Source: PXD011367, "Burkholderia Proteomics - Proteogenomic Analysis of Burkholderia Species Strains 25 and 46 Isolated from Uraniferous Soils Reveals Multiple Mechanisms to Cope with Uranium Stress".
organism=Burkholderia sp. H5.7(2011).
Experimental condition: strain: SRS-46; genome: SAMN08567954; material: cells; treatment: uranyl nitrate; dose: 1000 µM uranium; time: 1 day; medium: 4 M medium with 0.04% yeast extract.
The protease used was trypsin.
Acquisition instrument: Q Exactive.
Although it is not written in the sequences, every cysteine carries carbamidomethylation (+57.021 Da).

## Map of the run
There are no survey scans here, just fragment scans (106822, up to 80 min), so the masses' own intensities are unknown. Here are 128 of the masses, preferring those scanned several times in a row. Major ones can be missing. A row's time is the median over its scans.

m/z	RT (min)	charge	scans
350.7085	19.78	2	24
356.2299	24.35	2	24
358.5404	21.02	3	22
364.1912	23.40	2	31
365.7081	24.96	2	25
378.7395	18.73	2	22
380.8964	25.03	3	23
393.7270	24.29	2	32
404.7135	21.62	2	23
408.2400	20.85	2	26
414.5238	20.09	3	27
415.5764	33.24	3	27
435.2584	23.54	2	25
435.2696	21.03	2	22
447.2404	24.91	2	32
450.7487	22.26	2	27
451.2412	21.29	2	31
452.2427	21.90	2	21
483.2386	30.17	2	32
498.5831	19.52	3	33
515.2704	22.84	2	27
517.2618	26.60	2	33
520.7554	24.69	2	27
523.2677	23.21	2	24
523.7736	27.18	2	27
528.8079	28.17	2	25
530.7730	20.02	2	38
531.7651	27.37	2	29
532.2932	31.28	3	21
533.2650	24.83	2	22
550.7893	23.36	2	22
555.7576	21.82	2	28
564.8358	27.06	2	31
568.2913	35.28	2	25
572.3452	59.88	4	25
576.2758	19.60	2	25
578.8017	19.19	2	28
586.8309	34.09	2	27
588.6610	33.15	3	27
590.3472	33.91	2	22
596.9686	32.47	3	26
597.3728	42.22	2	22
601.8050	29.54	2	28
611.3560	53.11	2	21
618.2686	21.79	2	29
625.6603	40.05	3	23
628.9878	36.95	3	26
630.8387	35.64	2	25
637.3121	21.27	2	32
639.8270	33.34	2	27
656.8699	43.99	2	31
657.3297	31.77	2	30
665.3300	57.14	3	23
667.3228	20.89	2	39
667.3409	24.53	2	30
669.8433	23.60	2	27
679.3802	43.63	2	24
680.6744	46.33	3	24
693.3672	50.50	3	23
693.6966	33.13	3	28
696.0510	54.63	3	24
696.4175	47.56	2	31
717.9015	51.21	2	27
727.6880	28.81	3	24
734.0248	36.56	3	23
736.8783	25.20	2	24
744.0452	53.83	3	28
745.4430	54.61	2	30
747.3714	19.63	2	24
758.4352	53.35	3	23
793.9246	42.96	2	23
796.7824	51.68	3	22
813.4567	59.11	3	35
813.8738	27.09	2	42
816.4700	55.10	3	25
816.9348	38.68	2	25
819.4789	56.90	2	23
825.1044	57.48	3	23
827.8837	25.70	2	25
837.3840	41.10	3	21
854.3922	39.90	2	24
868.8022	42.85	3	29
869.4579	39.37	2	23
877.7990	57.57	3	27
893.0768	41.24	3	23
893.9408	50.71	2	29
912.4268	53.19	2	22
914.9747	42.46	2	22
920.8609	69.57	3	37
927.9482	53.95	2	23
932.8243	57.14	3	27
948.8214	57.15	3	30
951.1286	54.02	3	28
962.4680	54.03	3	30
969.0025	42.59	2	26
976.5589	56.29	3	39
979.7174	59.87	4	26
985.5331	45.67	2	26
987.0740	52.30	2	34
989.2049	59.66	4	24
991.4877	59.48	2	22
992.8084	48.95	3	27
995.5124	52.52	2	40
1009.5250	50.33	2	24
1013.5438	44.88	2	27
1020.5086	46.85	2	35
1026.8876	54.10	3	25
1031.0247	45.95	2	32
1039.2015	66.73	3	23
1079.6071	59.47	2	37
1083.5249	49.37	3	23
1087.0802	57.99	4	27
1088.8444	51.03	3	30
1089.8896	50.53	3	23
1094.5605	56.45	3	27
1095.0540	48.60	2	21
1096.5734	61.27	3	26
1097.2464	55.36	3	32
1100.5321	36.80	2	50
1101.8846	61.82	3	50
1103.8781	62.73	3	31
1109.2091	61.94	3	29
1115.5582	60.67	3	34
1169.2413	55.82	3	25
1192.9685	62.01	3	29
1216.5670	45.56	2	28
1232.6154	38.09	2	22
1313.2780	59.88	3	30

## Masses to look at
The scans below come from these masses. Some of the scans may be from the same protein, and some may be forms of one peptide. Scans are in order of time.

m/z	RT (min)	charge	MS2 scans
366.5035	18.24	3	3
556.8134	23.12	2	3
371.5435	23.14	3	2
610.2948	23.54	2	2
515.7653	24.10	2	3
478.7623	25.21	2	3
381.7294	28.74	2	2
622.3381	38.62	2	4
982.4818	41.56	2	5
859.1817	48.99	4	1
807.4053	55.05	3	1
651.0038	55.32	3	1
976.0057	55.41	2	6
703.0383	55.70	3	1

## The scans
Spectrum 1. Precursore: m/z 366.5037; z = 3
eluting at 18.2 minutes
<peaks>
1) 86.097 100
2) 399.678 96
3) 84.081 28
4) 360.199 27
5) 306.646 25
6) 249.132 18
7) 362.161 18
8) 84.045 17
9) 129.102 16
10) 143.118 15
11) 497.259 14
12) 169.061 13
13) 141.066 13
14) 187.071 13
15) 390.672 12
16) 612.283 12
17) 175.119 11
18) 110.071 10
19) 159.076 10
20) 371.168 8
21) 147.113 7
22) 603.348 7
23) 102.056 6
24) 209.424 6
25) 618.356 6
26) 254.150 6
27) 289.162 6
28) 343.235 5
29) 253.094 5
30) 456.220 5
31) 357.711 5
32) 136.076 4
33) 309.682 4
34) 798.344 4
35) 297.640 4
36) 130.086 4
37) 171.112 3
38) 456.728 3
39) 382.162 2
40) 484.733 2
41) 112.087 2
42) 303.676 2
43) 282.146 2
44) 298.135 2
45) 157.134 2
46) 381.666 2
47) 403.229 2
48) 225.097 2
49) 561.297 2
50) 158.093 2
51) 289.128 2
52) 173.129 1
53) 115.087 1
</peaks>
Call: EGLGEDHANR
Chance of being right: 0.50
Also possible: EGIGEDHANR (0.50)
The sequence fits with Ile and with Leu.
Protein: Chaperone protein HtpG (htpG, A0AAW3MNB6, Burkholderia ubonensis)
Identified fragments (top candidate):
84.045,imm E-18
86.097,imm L/I
102.056,a1
110.071,imm H
112.087,imm R-17
143.118,internal-GL-28
158.093,y1-17
159.076,a2
169.061,b2-18
171.112,internal-GL
175.119,y1
187.071,b2
225.097,internal-DH-28
249.132,y4^2+
253.094,internal-DH
282.146,b3-18
289.162,y2
297.640,y5-18^2+
298.135,y5-17^2+
306.646,y5^2+
360.199,y3
362.161,y6-18^2+
371.168,y6^2+
390.672,y7-18^2+
399.678,y7^2+
456.220,y8^2+
484.733,y9^2+
497.259,y4
612.283,y5
798.344,y7

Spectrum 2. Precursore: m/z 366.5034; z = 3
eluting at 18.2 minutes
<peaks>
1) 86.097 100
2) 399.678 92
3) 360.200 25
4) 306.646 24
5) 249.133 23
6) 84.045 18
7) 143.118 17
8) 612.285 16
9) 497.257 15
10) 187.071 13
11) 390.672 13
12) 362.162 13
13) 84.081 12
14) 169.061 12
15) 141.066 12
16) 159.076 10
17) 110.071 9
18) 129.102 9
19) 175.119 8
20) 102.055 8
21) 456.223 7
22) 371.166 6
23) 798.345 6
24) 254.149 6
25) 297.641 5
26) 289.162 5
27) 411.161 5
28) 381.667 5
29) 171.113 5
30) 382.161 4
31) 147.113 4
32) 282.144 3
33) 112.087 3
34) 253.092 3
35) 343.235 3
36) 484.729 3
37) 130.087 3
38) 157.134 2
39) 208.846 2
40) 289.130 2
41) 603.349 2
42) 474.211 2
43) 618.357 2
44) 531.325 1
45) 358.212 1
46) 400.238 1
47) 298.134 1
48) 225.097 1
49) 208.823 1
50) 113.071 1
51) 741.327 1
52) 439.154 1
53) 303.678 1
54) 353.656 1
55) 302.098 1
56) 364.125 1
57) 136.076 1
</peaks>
Call: EGLGEDHANR
Chance of being right: 0.50
Also possible: EGIGEDHANR (0.50)
The sequence fits with Ile and with Leu.
Protein: Chaperone protein HtpG (htpG, A0AAW3MNB6, Burkholderia ubonensis)
Identified fragments (top candidate):
84.045,imm E-18
86.097,imm L/I
102.055,a1
110.071,imm H
112.087,imm R-17
143.118,internal-GL-28
159.076,a2
169.061,b2-18
171.113,internal-GL
175.119,y1
187.071,b2
225.097,internal-DH-28
249.133,y4^2+
253.092,internal-DH
282.144,b3-18
289.162,y2
297.641,y5-18^2+
298.134,y5-17^2+
302.098,internal-GED
306.646,y5^2+
360.200,y3
362.162,y6-18^2+
371.166,y6^2+
390.672,y7-18^2+
399.678,y7^2+
439.154,internal-GEDH
456.223,y8^2+
484.729,y9^2+
497.257,y4
612.285,y5
741.327,y6
798.345,y7

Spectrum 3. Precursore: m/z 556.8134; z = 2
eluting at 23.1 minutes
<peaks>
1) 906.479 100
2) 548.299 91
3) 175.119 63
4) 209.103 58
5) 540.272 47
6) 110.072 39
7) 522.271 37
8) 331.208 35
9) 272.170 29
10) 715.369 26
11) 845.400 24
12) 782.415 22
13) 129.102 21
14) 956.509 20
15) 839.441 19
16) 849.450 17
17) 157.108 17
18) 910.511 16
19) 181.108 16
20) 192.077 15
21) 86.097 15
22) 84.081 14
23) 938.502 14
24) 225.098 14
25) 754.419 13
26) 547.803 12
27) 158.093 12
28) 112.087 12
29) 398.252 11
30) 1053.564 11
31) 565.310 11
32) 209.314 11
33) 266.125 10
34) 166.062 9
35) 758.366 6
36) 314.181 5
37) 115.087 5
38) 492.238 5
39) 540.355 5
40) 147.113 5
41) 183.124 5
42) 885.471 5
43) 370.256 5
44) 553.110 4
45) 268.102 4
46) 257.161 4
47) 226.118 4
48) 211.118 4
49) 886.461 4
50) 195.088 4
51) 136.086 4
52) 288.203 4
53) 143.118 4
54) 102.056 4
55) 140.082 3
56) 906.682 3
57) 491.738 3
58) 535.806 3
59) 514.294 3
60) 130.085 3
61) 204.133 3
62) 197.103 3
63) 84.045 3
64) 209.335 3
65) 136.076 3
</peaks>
Call: RAGLPASEGVR
Chance of being right: 0.99
Protein: Chaperone protein HtpG (htpG, A0AAW3MNB6, Burkholderia ubonensis)
Identified fragments:
84.045,imm E-18
86.097,imm L/I
102.056,imm E
112.087,imm R-17
157.108,y1-18
158.093,y1-17
175.119,y1
211.118,b2-17
257.161,y2-17
314.181,y3-17
331.208,y3
370.256,a4
398.252,b4
547.803,precursor-18^2+
548.299,precursor-17^2+
715.369,y7
754.419,a8
782.415,b8
839.441,b9
885.471,y9
910.511,a10
938.502,b10
956.509,y10

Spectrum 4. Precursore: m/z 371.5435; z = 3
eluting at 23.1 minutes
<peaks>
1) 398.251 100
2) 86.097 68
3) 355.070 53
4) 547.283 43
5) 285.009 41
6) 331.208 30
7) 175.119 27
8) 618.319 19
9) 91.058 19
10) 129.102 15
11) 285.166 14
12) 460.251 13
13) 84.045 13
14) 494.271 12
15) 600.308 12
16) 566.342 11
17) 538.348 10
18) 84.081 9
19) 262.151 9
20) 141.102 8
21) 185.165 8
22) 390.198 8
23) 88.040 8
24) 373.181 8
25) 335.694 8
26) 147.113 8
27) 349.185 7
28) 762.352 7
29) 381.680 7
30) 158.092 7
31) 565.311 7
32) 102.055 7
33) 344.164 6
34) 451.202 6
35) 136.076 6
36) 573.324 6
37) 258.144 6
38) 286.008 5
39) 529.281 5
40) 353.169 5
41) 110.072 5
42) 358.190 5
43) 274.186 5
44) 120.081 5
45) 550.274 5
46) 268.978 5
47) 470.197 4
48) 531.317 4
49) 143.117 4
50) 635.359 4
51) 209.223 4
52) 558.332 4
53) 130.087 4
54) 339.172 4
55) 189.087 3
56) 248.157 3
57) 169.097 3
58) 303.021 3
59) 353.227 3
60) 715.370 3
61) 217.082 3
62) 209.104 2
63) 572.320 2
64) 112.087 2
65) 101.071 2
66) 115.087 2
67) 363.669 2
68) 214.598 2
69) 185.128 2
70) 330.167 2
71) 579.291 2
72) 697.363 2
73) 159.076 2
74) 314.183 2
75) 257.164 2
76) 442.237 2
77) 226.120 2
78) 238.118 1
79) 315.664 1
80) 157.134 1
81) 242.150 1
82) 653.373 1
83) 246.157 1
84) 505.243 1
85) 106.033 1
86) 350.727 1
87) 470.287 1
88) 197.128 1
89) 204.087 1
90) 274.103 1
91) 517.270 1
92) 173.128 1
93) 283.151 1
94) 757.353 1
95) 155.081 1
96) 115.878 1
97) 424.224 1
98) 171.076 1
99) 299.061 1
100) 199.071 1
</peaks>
Same neutral mass as scan 3, at another charge and at about the same time. Shared peaks include that scan's b4, y1, y3 and y7.
Call: RAGLPASEGVR
Chance of being right: 0.99
Protein: Chaperone protein HtpG (htpG, A0AAW3MNB6, Burkholderia ubonensis)
Identified fragments:
84.045,imm E-18
86.097,imm L/I
102.055,imm E
112.087,imm R-17
141.102,internal-PA-28
158.092,y1-17
159.076,internal-AS
169.097,internal-PA
175.119,y1
189.087,internal-SE-28
199.071,internal-SE-18
217.082,internal-SE
242.150,internal-AGL
248.157,b5^2+
257.164,y2-17
274.103,internal-SEG
274.186,y2
285.166,b3
314.183,y3-17
331.208,y3
349.185,y7-18^2+
358.190,y7^2+
398.251,b4
442.237,y4-18
460.251,y4
538.348,a6
547.283,y5
566.342,b6
600.308,y6-18
618.319,y6
635.359,b7-18
653.373,b7
697.363,y7-18
715.370,y7

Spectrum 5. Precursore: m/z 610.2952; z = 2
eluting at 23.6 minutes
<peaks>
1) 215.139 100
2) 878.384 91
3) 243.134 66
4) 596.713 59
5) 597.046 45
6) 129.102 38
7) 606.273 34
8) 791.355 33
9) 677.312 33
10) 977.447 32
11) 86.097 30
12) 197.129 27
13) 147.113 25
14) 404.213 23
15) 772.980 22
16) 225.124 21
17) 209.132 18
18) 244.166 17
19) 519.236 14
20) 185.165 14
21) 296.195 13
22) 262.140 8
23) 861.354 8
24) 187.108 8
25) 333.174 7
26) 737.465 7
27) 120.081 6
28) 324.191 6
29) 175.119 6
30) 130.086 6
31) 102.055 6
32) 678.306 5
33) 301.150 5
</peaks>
Call: ELVSNASDAADK
Chance of being right: 0.99
Protein: Chaperone protein HtpG (htpG, A0AAW3MNB6, Burkholderia ubonensis)
Identified fragments:
86.097,imm L/I
102.055,a1
129.102,y1-18
130.086,y1-17
147.113,y1
187.108,internal-VS
215.139,a2
225.124,b2-18
243.134,b2
262.140,y2
301.150,internal-VSN
324.191,b3-18
333.174,y3
404.213,y4
519.236,y5
606.273,y6
677.312,y7
791.355,y8
861.354,y9-17
878.384,y9
977.447,y10

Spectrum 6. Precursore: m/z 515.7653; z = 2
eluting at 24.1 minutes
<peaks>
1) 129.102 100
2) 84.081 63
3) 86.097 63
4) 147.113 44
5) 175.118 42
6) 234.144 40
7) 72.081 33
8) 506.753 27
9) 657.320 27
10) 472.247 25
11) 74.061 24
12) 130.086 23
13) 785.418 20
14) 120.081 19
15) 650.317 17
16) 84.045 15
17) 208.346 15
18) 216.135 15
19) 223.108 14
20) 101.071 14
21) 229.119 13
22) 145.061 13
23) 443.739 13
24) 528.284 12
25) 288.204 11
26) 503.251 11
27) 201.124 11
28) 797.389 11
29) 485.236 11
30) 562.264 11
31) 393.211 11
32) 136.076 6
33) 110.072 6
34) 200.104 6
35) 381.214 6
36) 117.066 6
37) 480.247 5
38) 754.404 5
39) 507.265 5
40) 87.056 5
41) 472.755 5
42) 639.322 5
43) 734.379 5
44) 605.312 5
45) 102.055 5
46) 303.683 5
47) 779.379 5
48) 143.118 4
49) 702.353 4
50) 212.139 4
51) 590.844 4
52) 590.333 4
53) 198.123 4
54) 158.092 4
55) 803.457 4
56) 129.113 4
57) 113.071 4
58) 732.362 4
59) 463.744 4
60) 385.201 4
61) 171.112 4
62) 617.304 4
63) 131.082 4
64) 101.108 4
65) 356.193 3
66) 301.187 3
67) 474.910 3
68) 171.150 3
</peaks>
Call: SGTKEFFSK
Chance of being right: 0.99
Protein: Chaperone protein HtpG (htpG, A0AAW3MNB6, Burkholderia ubonensis)
Identified fragments:
74.061,imm T
84.045,imm E-18
84.081,imm K-17
101.108,imm K
102.055,imm E
117.066,a2
120.081,imm F
129.102,y1-18
130.086,y1-17
145.061,b2
147.113,y1
216.135,y2-18
234.144,y2
356.193,b4-18
381.214,y3
393.211,y6^2+
443.739,y7^2+
472.247,y8^2+
485.236,b5-18
503.251,b5
506.753,precursor-18^2+
528.284,y4
639.322,y5-18
650.317,b6
657.320,y5
779.379,b7-18
785.418,y6
797.389,b7

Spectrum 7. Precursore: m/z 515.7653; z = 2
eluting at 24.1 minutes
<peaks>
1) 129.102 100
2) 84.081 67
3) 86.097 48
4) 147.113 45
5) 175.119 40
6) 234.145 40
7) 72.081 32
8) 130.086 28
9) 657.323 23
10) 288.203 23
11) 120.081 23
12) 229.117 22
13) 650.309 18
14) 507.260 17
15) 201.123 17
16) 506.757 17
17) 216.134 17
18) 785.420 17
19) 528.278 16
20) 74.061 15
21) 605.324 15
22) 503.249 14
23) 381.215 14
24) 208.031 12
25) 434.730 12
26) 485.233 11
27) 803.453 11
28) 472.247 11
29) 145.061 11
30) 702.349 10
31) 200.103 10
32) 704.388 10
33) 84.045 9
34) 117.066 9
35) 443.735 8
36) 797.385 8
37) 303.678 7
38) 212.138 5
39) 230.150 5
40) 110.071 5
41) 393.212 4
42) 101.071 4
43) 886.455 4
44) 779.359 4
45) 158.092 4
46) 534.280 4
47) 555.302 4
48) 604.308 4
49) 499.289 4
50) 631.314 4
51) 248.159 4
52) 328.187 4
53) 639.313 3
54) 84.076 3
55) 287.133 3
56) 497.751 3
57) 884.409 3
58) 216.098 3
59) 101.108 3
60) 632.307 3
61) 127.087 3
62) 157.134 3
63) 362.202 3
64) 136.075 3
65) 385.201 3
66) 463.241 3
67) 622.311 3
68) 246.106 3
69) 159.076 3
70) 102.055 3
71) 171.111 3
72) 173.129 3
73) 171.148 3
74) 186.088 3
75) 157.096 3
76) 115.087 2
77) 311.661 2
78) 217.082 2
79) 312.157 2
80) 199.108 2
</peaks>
The same precursor as scan 6 and at about the same time. Shared peaks include scan 6's y2, y3, y4, y5, y6, y6^2+, y7^2+ and y8^2+.
Call: SGTKEFFSK
Chance of being right: 0.99
Protein: Chaperone protein HtpG (htpG, A0AAW3MNB6, Burkholderia ubonensis)
Identified fragments:
74.061,imm T
84.045,imm E-18
84.081,imm K-17
101.108,imm K
102.055,imm E
117.066,a2
120.081,imm F
129.102,y1-18
130.086,y1-17
145.061,b2
147.113,y1
159.076,internal-GT
212.138,internal-TK-18
216.134,y2-18
230.150,internal-TK
234.145,y2
246.106,b3
381.215,y3
393.212,y6^2+
434.730,y7-18^2+
443.735,y7^2+
463.241,y8-18^2+
472.247,y8^2+
485.233,b5-18
503.249,b5
506.757,precursor-18^2+
507.260,precursor-17^2+
528.278,y4
632.307,b6-18
639.313,y5-18
650.309,b6
657.323,y5
779.359,b7-18
785.420,y6
797.385,b7
884.409,b8
886.455,y7

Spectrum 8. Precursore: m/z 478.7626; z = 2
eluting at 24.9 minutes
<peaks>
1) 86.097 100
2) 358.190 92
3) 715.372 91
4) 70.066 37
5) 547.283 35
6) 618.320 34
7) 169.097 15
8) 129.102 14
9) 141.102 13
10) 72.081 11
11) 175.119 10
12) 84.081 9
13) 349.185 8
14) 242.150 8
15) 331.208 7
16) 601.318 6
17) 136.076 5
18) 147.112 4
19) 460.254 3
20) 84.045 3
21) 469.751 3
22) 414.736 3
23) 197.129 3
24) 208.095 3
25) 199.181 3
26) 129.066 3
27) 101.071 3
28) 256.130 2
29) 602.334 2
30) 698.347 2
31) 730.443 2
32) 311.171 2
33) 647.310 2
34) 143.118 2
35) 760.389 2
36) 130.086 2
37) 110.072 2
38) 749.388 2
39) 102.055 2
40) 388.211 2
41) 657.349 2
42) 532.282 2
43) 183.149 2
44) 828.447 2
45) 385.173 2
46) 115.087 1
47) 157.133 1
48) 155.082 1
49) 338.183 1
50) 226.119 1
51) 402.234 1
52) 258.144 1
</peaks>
Compared with scan 4, this peptide measures about 156.10 Da lighter. Recurring here: that scan's y1, y3, y4, y5, y6, y7 and y7^2+. Moved by the same mass: scan 4's b3 to 129.066 (b2 here), b4 to 242.150 (b3 here).
Call: AGLPASEGVR
Chance of being right: 0.99
Protein: Chaperone protein HtpG (htpG, A0AAW3MNB6, Burkholderia ubonensis)
Identified fragments:
70.066,imm P
72.081,imm V
84.045,imm E-18
86.097,imm L/I
101.071,a2
102.055,imm E
129.066,b2
141.102,internal-PA-28
169.097,internal-PA
175.119,y1
242.150,b3
256.130,internal-PAS
331.208,y3
349.185,y7-18^2+
358.190,y7^2+
385.173,internal-PASE
414.736,y8^2+
460.254,y4
469.751,precursor-18^2+
547.283,y5
618.320,y6
698.347,y7-17
715.372,y7

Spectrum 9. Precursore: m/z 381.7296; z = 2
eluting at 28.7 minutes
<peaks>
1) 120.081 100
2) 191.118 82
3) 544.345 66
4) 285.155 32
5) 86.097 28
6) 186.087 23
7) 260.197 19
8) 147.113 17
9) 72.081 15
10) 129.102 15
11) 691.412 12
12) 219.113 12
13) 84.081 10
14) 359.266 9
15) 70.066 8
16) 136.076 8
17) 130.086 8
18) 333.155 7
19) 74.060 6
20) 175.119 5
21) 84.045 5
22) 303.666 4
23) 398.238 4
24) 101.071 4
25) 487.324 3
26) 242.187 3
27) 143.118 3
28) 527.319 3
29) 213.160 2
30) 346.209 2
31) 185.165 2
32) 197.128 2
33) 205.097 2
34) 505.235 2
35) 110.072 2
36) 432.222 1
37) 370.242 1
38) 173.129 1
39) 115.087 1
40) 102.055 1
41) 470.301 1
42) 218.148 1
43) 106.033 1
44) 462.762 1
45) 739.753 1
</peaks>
Call: AFGQVLK
Chance of being right: 0.95
Protein: Chaperone protein HtpG (htpG, A0AAW3MNB6, Burkholderia ubonensis)
Identified fragments:
72.081,imm V
84.045,imm Q-17
84.081,imm K-17
86.097,imm L/I
101.071,imm Q
120.081,imm F
129.102,y1-18
130.086,y1-17
147.113,y1
185.165,internal-VL-28
186.087,internal-GQ
191.118,a2
205.097,internal-FG
213.160,internal-VL
219.113,b2
242.187,y2-18
260.197,y2
285.155,internal-GQV
333.155,internal-FGQ
346.209,y6^2+
359.266,y3
398.238,internal-GQVL
432.222,internal-FGQV
470.301,y4-17
487.324,y4
527.319,y5-17
544.345,y5
691.412,y6

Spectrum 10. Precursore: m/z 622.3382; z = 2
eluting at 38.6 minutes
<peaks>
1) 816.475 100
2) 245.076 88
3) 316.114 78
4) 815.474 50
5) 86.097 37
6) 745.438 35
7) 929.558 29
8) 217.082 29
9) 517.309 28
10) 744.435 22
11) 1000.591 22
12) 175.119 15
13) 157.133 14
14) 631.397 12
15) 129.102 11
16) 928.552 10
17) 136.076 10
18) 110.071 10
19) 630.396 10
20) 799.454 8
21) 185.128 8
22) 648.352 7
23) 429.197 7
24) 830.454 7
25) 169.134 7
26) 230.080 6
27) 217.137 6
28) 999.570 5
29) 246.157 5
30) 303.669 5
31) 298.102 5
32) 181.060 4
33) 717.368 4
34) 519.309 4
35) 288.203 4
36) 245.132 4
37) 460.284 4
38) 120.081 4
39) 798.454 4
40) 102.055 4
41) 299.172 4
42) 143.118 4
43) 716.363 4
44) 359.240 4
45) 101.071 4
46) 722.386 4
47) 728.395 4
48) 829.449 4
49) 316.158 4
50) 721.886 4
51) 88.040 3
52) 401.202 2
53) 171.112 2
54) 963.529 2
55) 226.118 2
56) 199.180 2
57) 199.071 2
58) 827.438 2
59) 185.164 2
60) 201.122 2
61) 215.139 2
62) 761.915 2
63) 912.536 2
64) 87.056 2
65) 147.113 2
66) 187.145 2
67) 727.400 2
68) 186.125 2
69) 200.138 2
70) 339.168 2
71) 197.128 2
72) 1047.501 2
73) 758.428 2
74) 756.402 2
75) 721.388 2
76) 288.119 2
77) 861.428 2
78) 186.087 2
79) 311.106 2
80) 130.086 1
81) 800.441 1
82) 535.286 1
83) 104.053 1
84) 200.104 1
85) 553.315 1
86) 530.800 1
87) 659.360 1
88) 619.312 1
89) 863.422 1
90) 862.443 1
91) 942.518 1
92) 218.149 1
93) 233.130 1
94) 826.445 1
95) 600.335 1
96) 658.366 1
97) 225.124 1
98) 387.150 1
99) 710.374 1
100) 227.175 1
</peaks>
Call: DEAIANLGTIAR
Chance of being right: 0.99
Protein: Chaperone protein HtpG (htpG, A0AAW3MNB6, Burkholderia ubonensis)
Identified fragments:
86.097,imm L/I
87.056,imm N
88.040,a1
102.055,imm E
143.118,internal-LG-28
157.133,internal-AI-28
171.112,internal-LG
175.119,y1
185.128,internal-AI
186.087,internal-AN
187.145,internal-TI-28
197.128,internal-TI-18
215.139,internal-TI
217.082,a2
245.076,b2
246.157,y2
288.119,a3
298.102,b3-18
299.172,internal-IAN
316.114,b3
359.240,y3
401.202,a4
429.197,b4
460.284,y4
517.309,y5
630.396,y6
744.435,y7
798.454,y8-17
815.474,y8
928.552,y9

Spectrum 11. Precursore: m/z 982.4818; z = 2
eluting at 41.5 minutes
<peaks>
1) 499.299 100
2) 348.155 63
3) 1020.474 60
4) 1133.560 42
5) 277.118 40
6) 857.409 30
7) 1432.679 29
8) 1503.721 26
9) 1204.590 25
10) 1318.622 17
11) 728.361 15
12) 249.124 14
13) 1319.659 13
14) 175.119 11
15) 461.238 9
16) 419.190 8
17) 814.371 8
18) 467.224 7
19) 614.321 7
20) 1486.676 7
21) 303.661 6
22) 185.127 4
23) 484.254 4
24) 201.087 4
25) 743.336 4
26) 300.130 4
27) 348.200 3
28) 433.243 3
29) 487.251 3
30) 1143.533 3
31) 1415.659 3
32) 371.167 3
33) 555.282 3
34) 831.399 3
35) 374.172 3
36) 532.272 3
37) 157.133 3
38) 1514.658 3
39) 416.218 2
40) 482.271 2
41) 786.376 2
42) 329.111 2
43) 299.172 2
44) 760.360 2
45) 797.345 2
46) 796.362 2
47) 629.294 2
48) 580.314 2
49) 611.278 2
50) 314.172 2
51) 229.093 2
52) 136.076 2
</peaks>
Call: FEALANNALYENDPNLR
Chance of being right: 0.99
Protein: Chaperone protein HtpG (htpG, A0AAW3MNB6, Burkholderia ubonensis)
Identified fragments:
136.076,imm Y
157.133,internal-AL-28
175.119,y1
185.127,internal-AL
201.087,internal-EA
229.093,internal-NN
249.124,a2
277.118,b2
299.172,internal-LAN
300.130,internal-ANN
314.172,internal-EAL
348.155,b3
371.167,internal-ANNA
433.243,a4
461.238,b4
482.271,y4-17
499.299,y4
532.272,b5
614.321,y5
629.294,b6-17
728.361,y6
743.336,b7-17
760.360,b7
814.371,b8-17
831.399,b8
857.409,y7
1020.474,y8
1133.560,y9
1204.590,y10
1415.659,y12-17
1432.679,y12
1486.676,y13-17
1503.721,y13

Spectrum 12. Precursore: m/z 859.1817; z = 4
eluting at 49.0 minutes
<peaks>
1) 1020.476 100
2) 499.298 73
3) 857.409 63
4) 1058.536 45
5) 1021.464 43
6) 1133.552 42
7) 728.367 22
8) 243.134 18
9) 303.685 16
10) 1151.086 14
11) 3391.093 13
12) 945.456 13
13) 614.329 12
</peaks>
Relative to scan 11, the neutral mass is about 1469.75 Da heavier. Recurring here: scan 11's y4, y5, y6, y7, y8 and y9.
Call: ELVSNASDAADKLRFEALANNALYENDPNLR
Chance of being right: 0.90
Protein: Chaperone protein HtpG (htpG, A0AAW3MNB6, Burkholderia ubonensis)
Identified fragments:
243.134,b2
499.298,y4
614.329,y5
728.367,y6
857.409,y7
1020.476,y8
1058.536,b20^2+
1133.552,y9
1151.086,b22^2+

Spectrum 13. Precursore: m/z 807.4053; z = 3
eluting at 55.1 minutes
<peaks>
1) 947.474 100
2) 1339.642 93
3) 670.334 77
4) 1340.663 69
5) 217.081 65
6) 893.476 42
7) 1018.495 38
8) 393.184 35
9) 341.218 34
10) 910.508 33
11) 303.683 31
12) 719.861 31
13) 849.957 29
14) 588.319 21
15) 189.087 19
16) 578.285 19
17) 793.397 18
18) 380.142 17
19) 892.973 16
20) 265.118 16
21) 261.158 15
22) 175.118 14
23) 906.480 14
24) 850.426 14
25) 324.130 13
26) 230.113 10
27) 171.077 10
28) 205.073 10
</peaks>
Call: SEYTQLLFVPSHAPFDLWNR
Chance of being right: 0.99
Protein: Chaperone protein HtpG (htpG, A0AAW3MNB6, Burkholderia ubonensis)
Identified fragments:
175.118,y1
189.087,a2
217.081,b2
230.113,internal-TQ
261.158,internal-LF
265.118,internal-YT
380.142,b3
393.184,internal-PSHA
578.285,y9^2+
588.319,y4
670.334,y11^2+
719.861,y12^2+
793.397,y13^2+
849.957,y14^2+
850.426,y6
906.480,y15^2+
947.474,y7
1018.495,y8
1339.642,y11

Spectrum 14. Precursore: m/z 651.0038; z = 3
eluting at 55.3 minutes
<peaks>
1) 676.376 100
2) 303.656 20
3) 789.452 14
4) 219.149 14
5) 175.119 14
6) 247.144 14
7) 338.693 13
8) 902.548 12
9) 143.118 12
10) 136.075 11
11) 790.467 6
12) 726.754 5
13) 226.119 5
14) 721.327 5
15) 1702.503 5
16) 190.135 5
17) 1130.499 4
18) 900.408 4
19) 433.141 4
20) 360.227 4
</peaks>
Call: VFIMDDAEQLLPQYLR
Chance of being right: 0.90
Protein: Chaperone protein HtpG (htpG, A0AAW3MNB6, Burkholderia ubonensis)
Identified fragments:
136.075,imm Y
175.119,y1
219.149,a2
226.119,internal-PQ
247.144,b2
338.693,y5^2+
360.227,b3
433.141,internal-MDDA
676.376,y5
721.327,b6
789.452,y6
902.548,y7

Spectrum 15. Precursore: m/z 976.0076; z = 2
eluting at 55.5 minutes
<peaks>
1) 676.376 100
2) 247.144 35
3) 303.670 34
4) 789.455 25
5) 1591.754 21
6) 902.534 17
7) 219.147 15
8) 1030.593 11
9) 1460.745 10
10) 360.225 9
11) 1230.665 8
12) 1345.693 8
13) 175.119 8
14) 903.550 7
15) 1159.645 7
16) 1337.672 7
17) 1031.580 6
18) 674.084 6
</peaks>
The same neutral mass as scan 14, at another charge and at about the same time. The peaks in common include that scan's b2, b3, y1, y5, y6 and y7.
Call: VFIMDDAEQLLPQYLR
Chance of being right: 0.99
Protein: Chaperone protein HtpG (htpG, A0AAW3MNB6, Burkholderia ubonensis)
Identified fragments:
175.119,y1
219.147,a2
247.144,b2
360.225,b3
676.376,y5
789.455,y6
902.534,y7
1030.593,y8
1159.645,y9
1230.665,y10
1345.693,y11
1460.745,y12
1591.754,y13

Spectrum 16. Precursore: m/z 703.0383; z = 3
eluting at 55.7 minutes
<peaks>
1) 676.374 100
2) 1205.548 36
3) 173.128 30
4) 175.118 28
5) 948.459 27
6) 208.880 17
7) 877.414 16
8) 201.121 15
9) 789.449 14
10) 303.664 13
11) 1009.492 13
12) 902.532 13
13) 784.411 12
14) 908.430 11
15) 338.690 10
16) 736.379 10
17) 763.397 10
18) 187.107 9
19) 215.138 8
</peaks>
Compared with scan 15, this peptide measures about 156.09 Da heavier. Recurring here: scan 15's y1, y5, y6 and y7.
Call: RVFIMDDAEQLLPQYLR
Chance of being right: 0.90
Protein: Chaperone protein HtpG (htpG, A0AAW3MNB6, Burkholderia ubonensis)
Identified fragments:
175.118,y1
338.690,y5^2+
676.374,y5
789.449,y6
877.414,b7
902.532,y7
948.459,b8
1205.548,b10

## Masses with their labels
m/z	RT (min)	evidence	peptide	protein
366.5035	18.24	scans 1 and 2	EGLGEDHANR (I or L uncertain)	htpG
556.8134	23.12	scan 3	RAGLPASEGVR	htpG
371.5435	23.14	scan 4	RAGLPASEGVR	htpG
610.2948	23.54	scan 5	ELVSNASDAADK	htpG
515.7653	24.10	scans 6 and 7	SGTKEFFSK	htpG
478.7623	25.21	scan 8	AGLPASEGVR	htpG
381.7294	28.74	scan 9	AFGQVLK	htpG
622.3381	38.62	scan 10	DEAIANLGTIAR	htpG
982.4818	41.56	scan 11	FEALANNALYENDPNLR	htpG
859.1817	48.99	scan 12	ELVSNASDAADKLRFEALANNALYENDPNLR	htpG
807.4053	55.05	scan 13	SEYTQLLFVPSHAPFDLWNR	htpG
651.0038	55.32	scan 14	VFIMDDAEQLLPQYLR	htpG
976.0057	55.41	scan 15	VFIMDDAEQLLPQYLR	htpG
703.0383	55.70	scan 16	RVFIMDDAEQLLPQYLR	htpG

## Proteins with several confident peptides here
- Scans 1, 2, 3, 4, 5, 6, 7, 8, 9, 10, 11, 12, 13, 14, 15 and 16: 12 peptides of Chaperone protein HtpG (htpG, A0AAW3MNB6, Burkholderia ubonensis). These scans cover residues 33-63, 87-107, 142-152, 275-294, 306-322 and 384-400 of its 632 residues.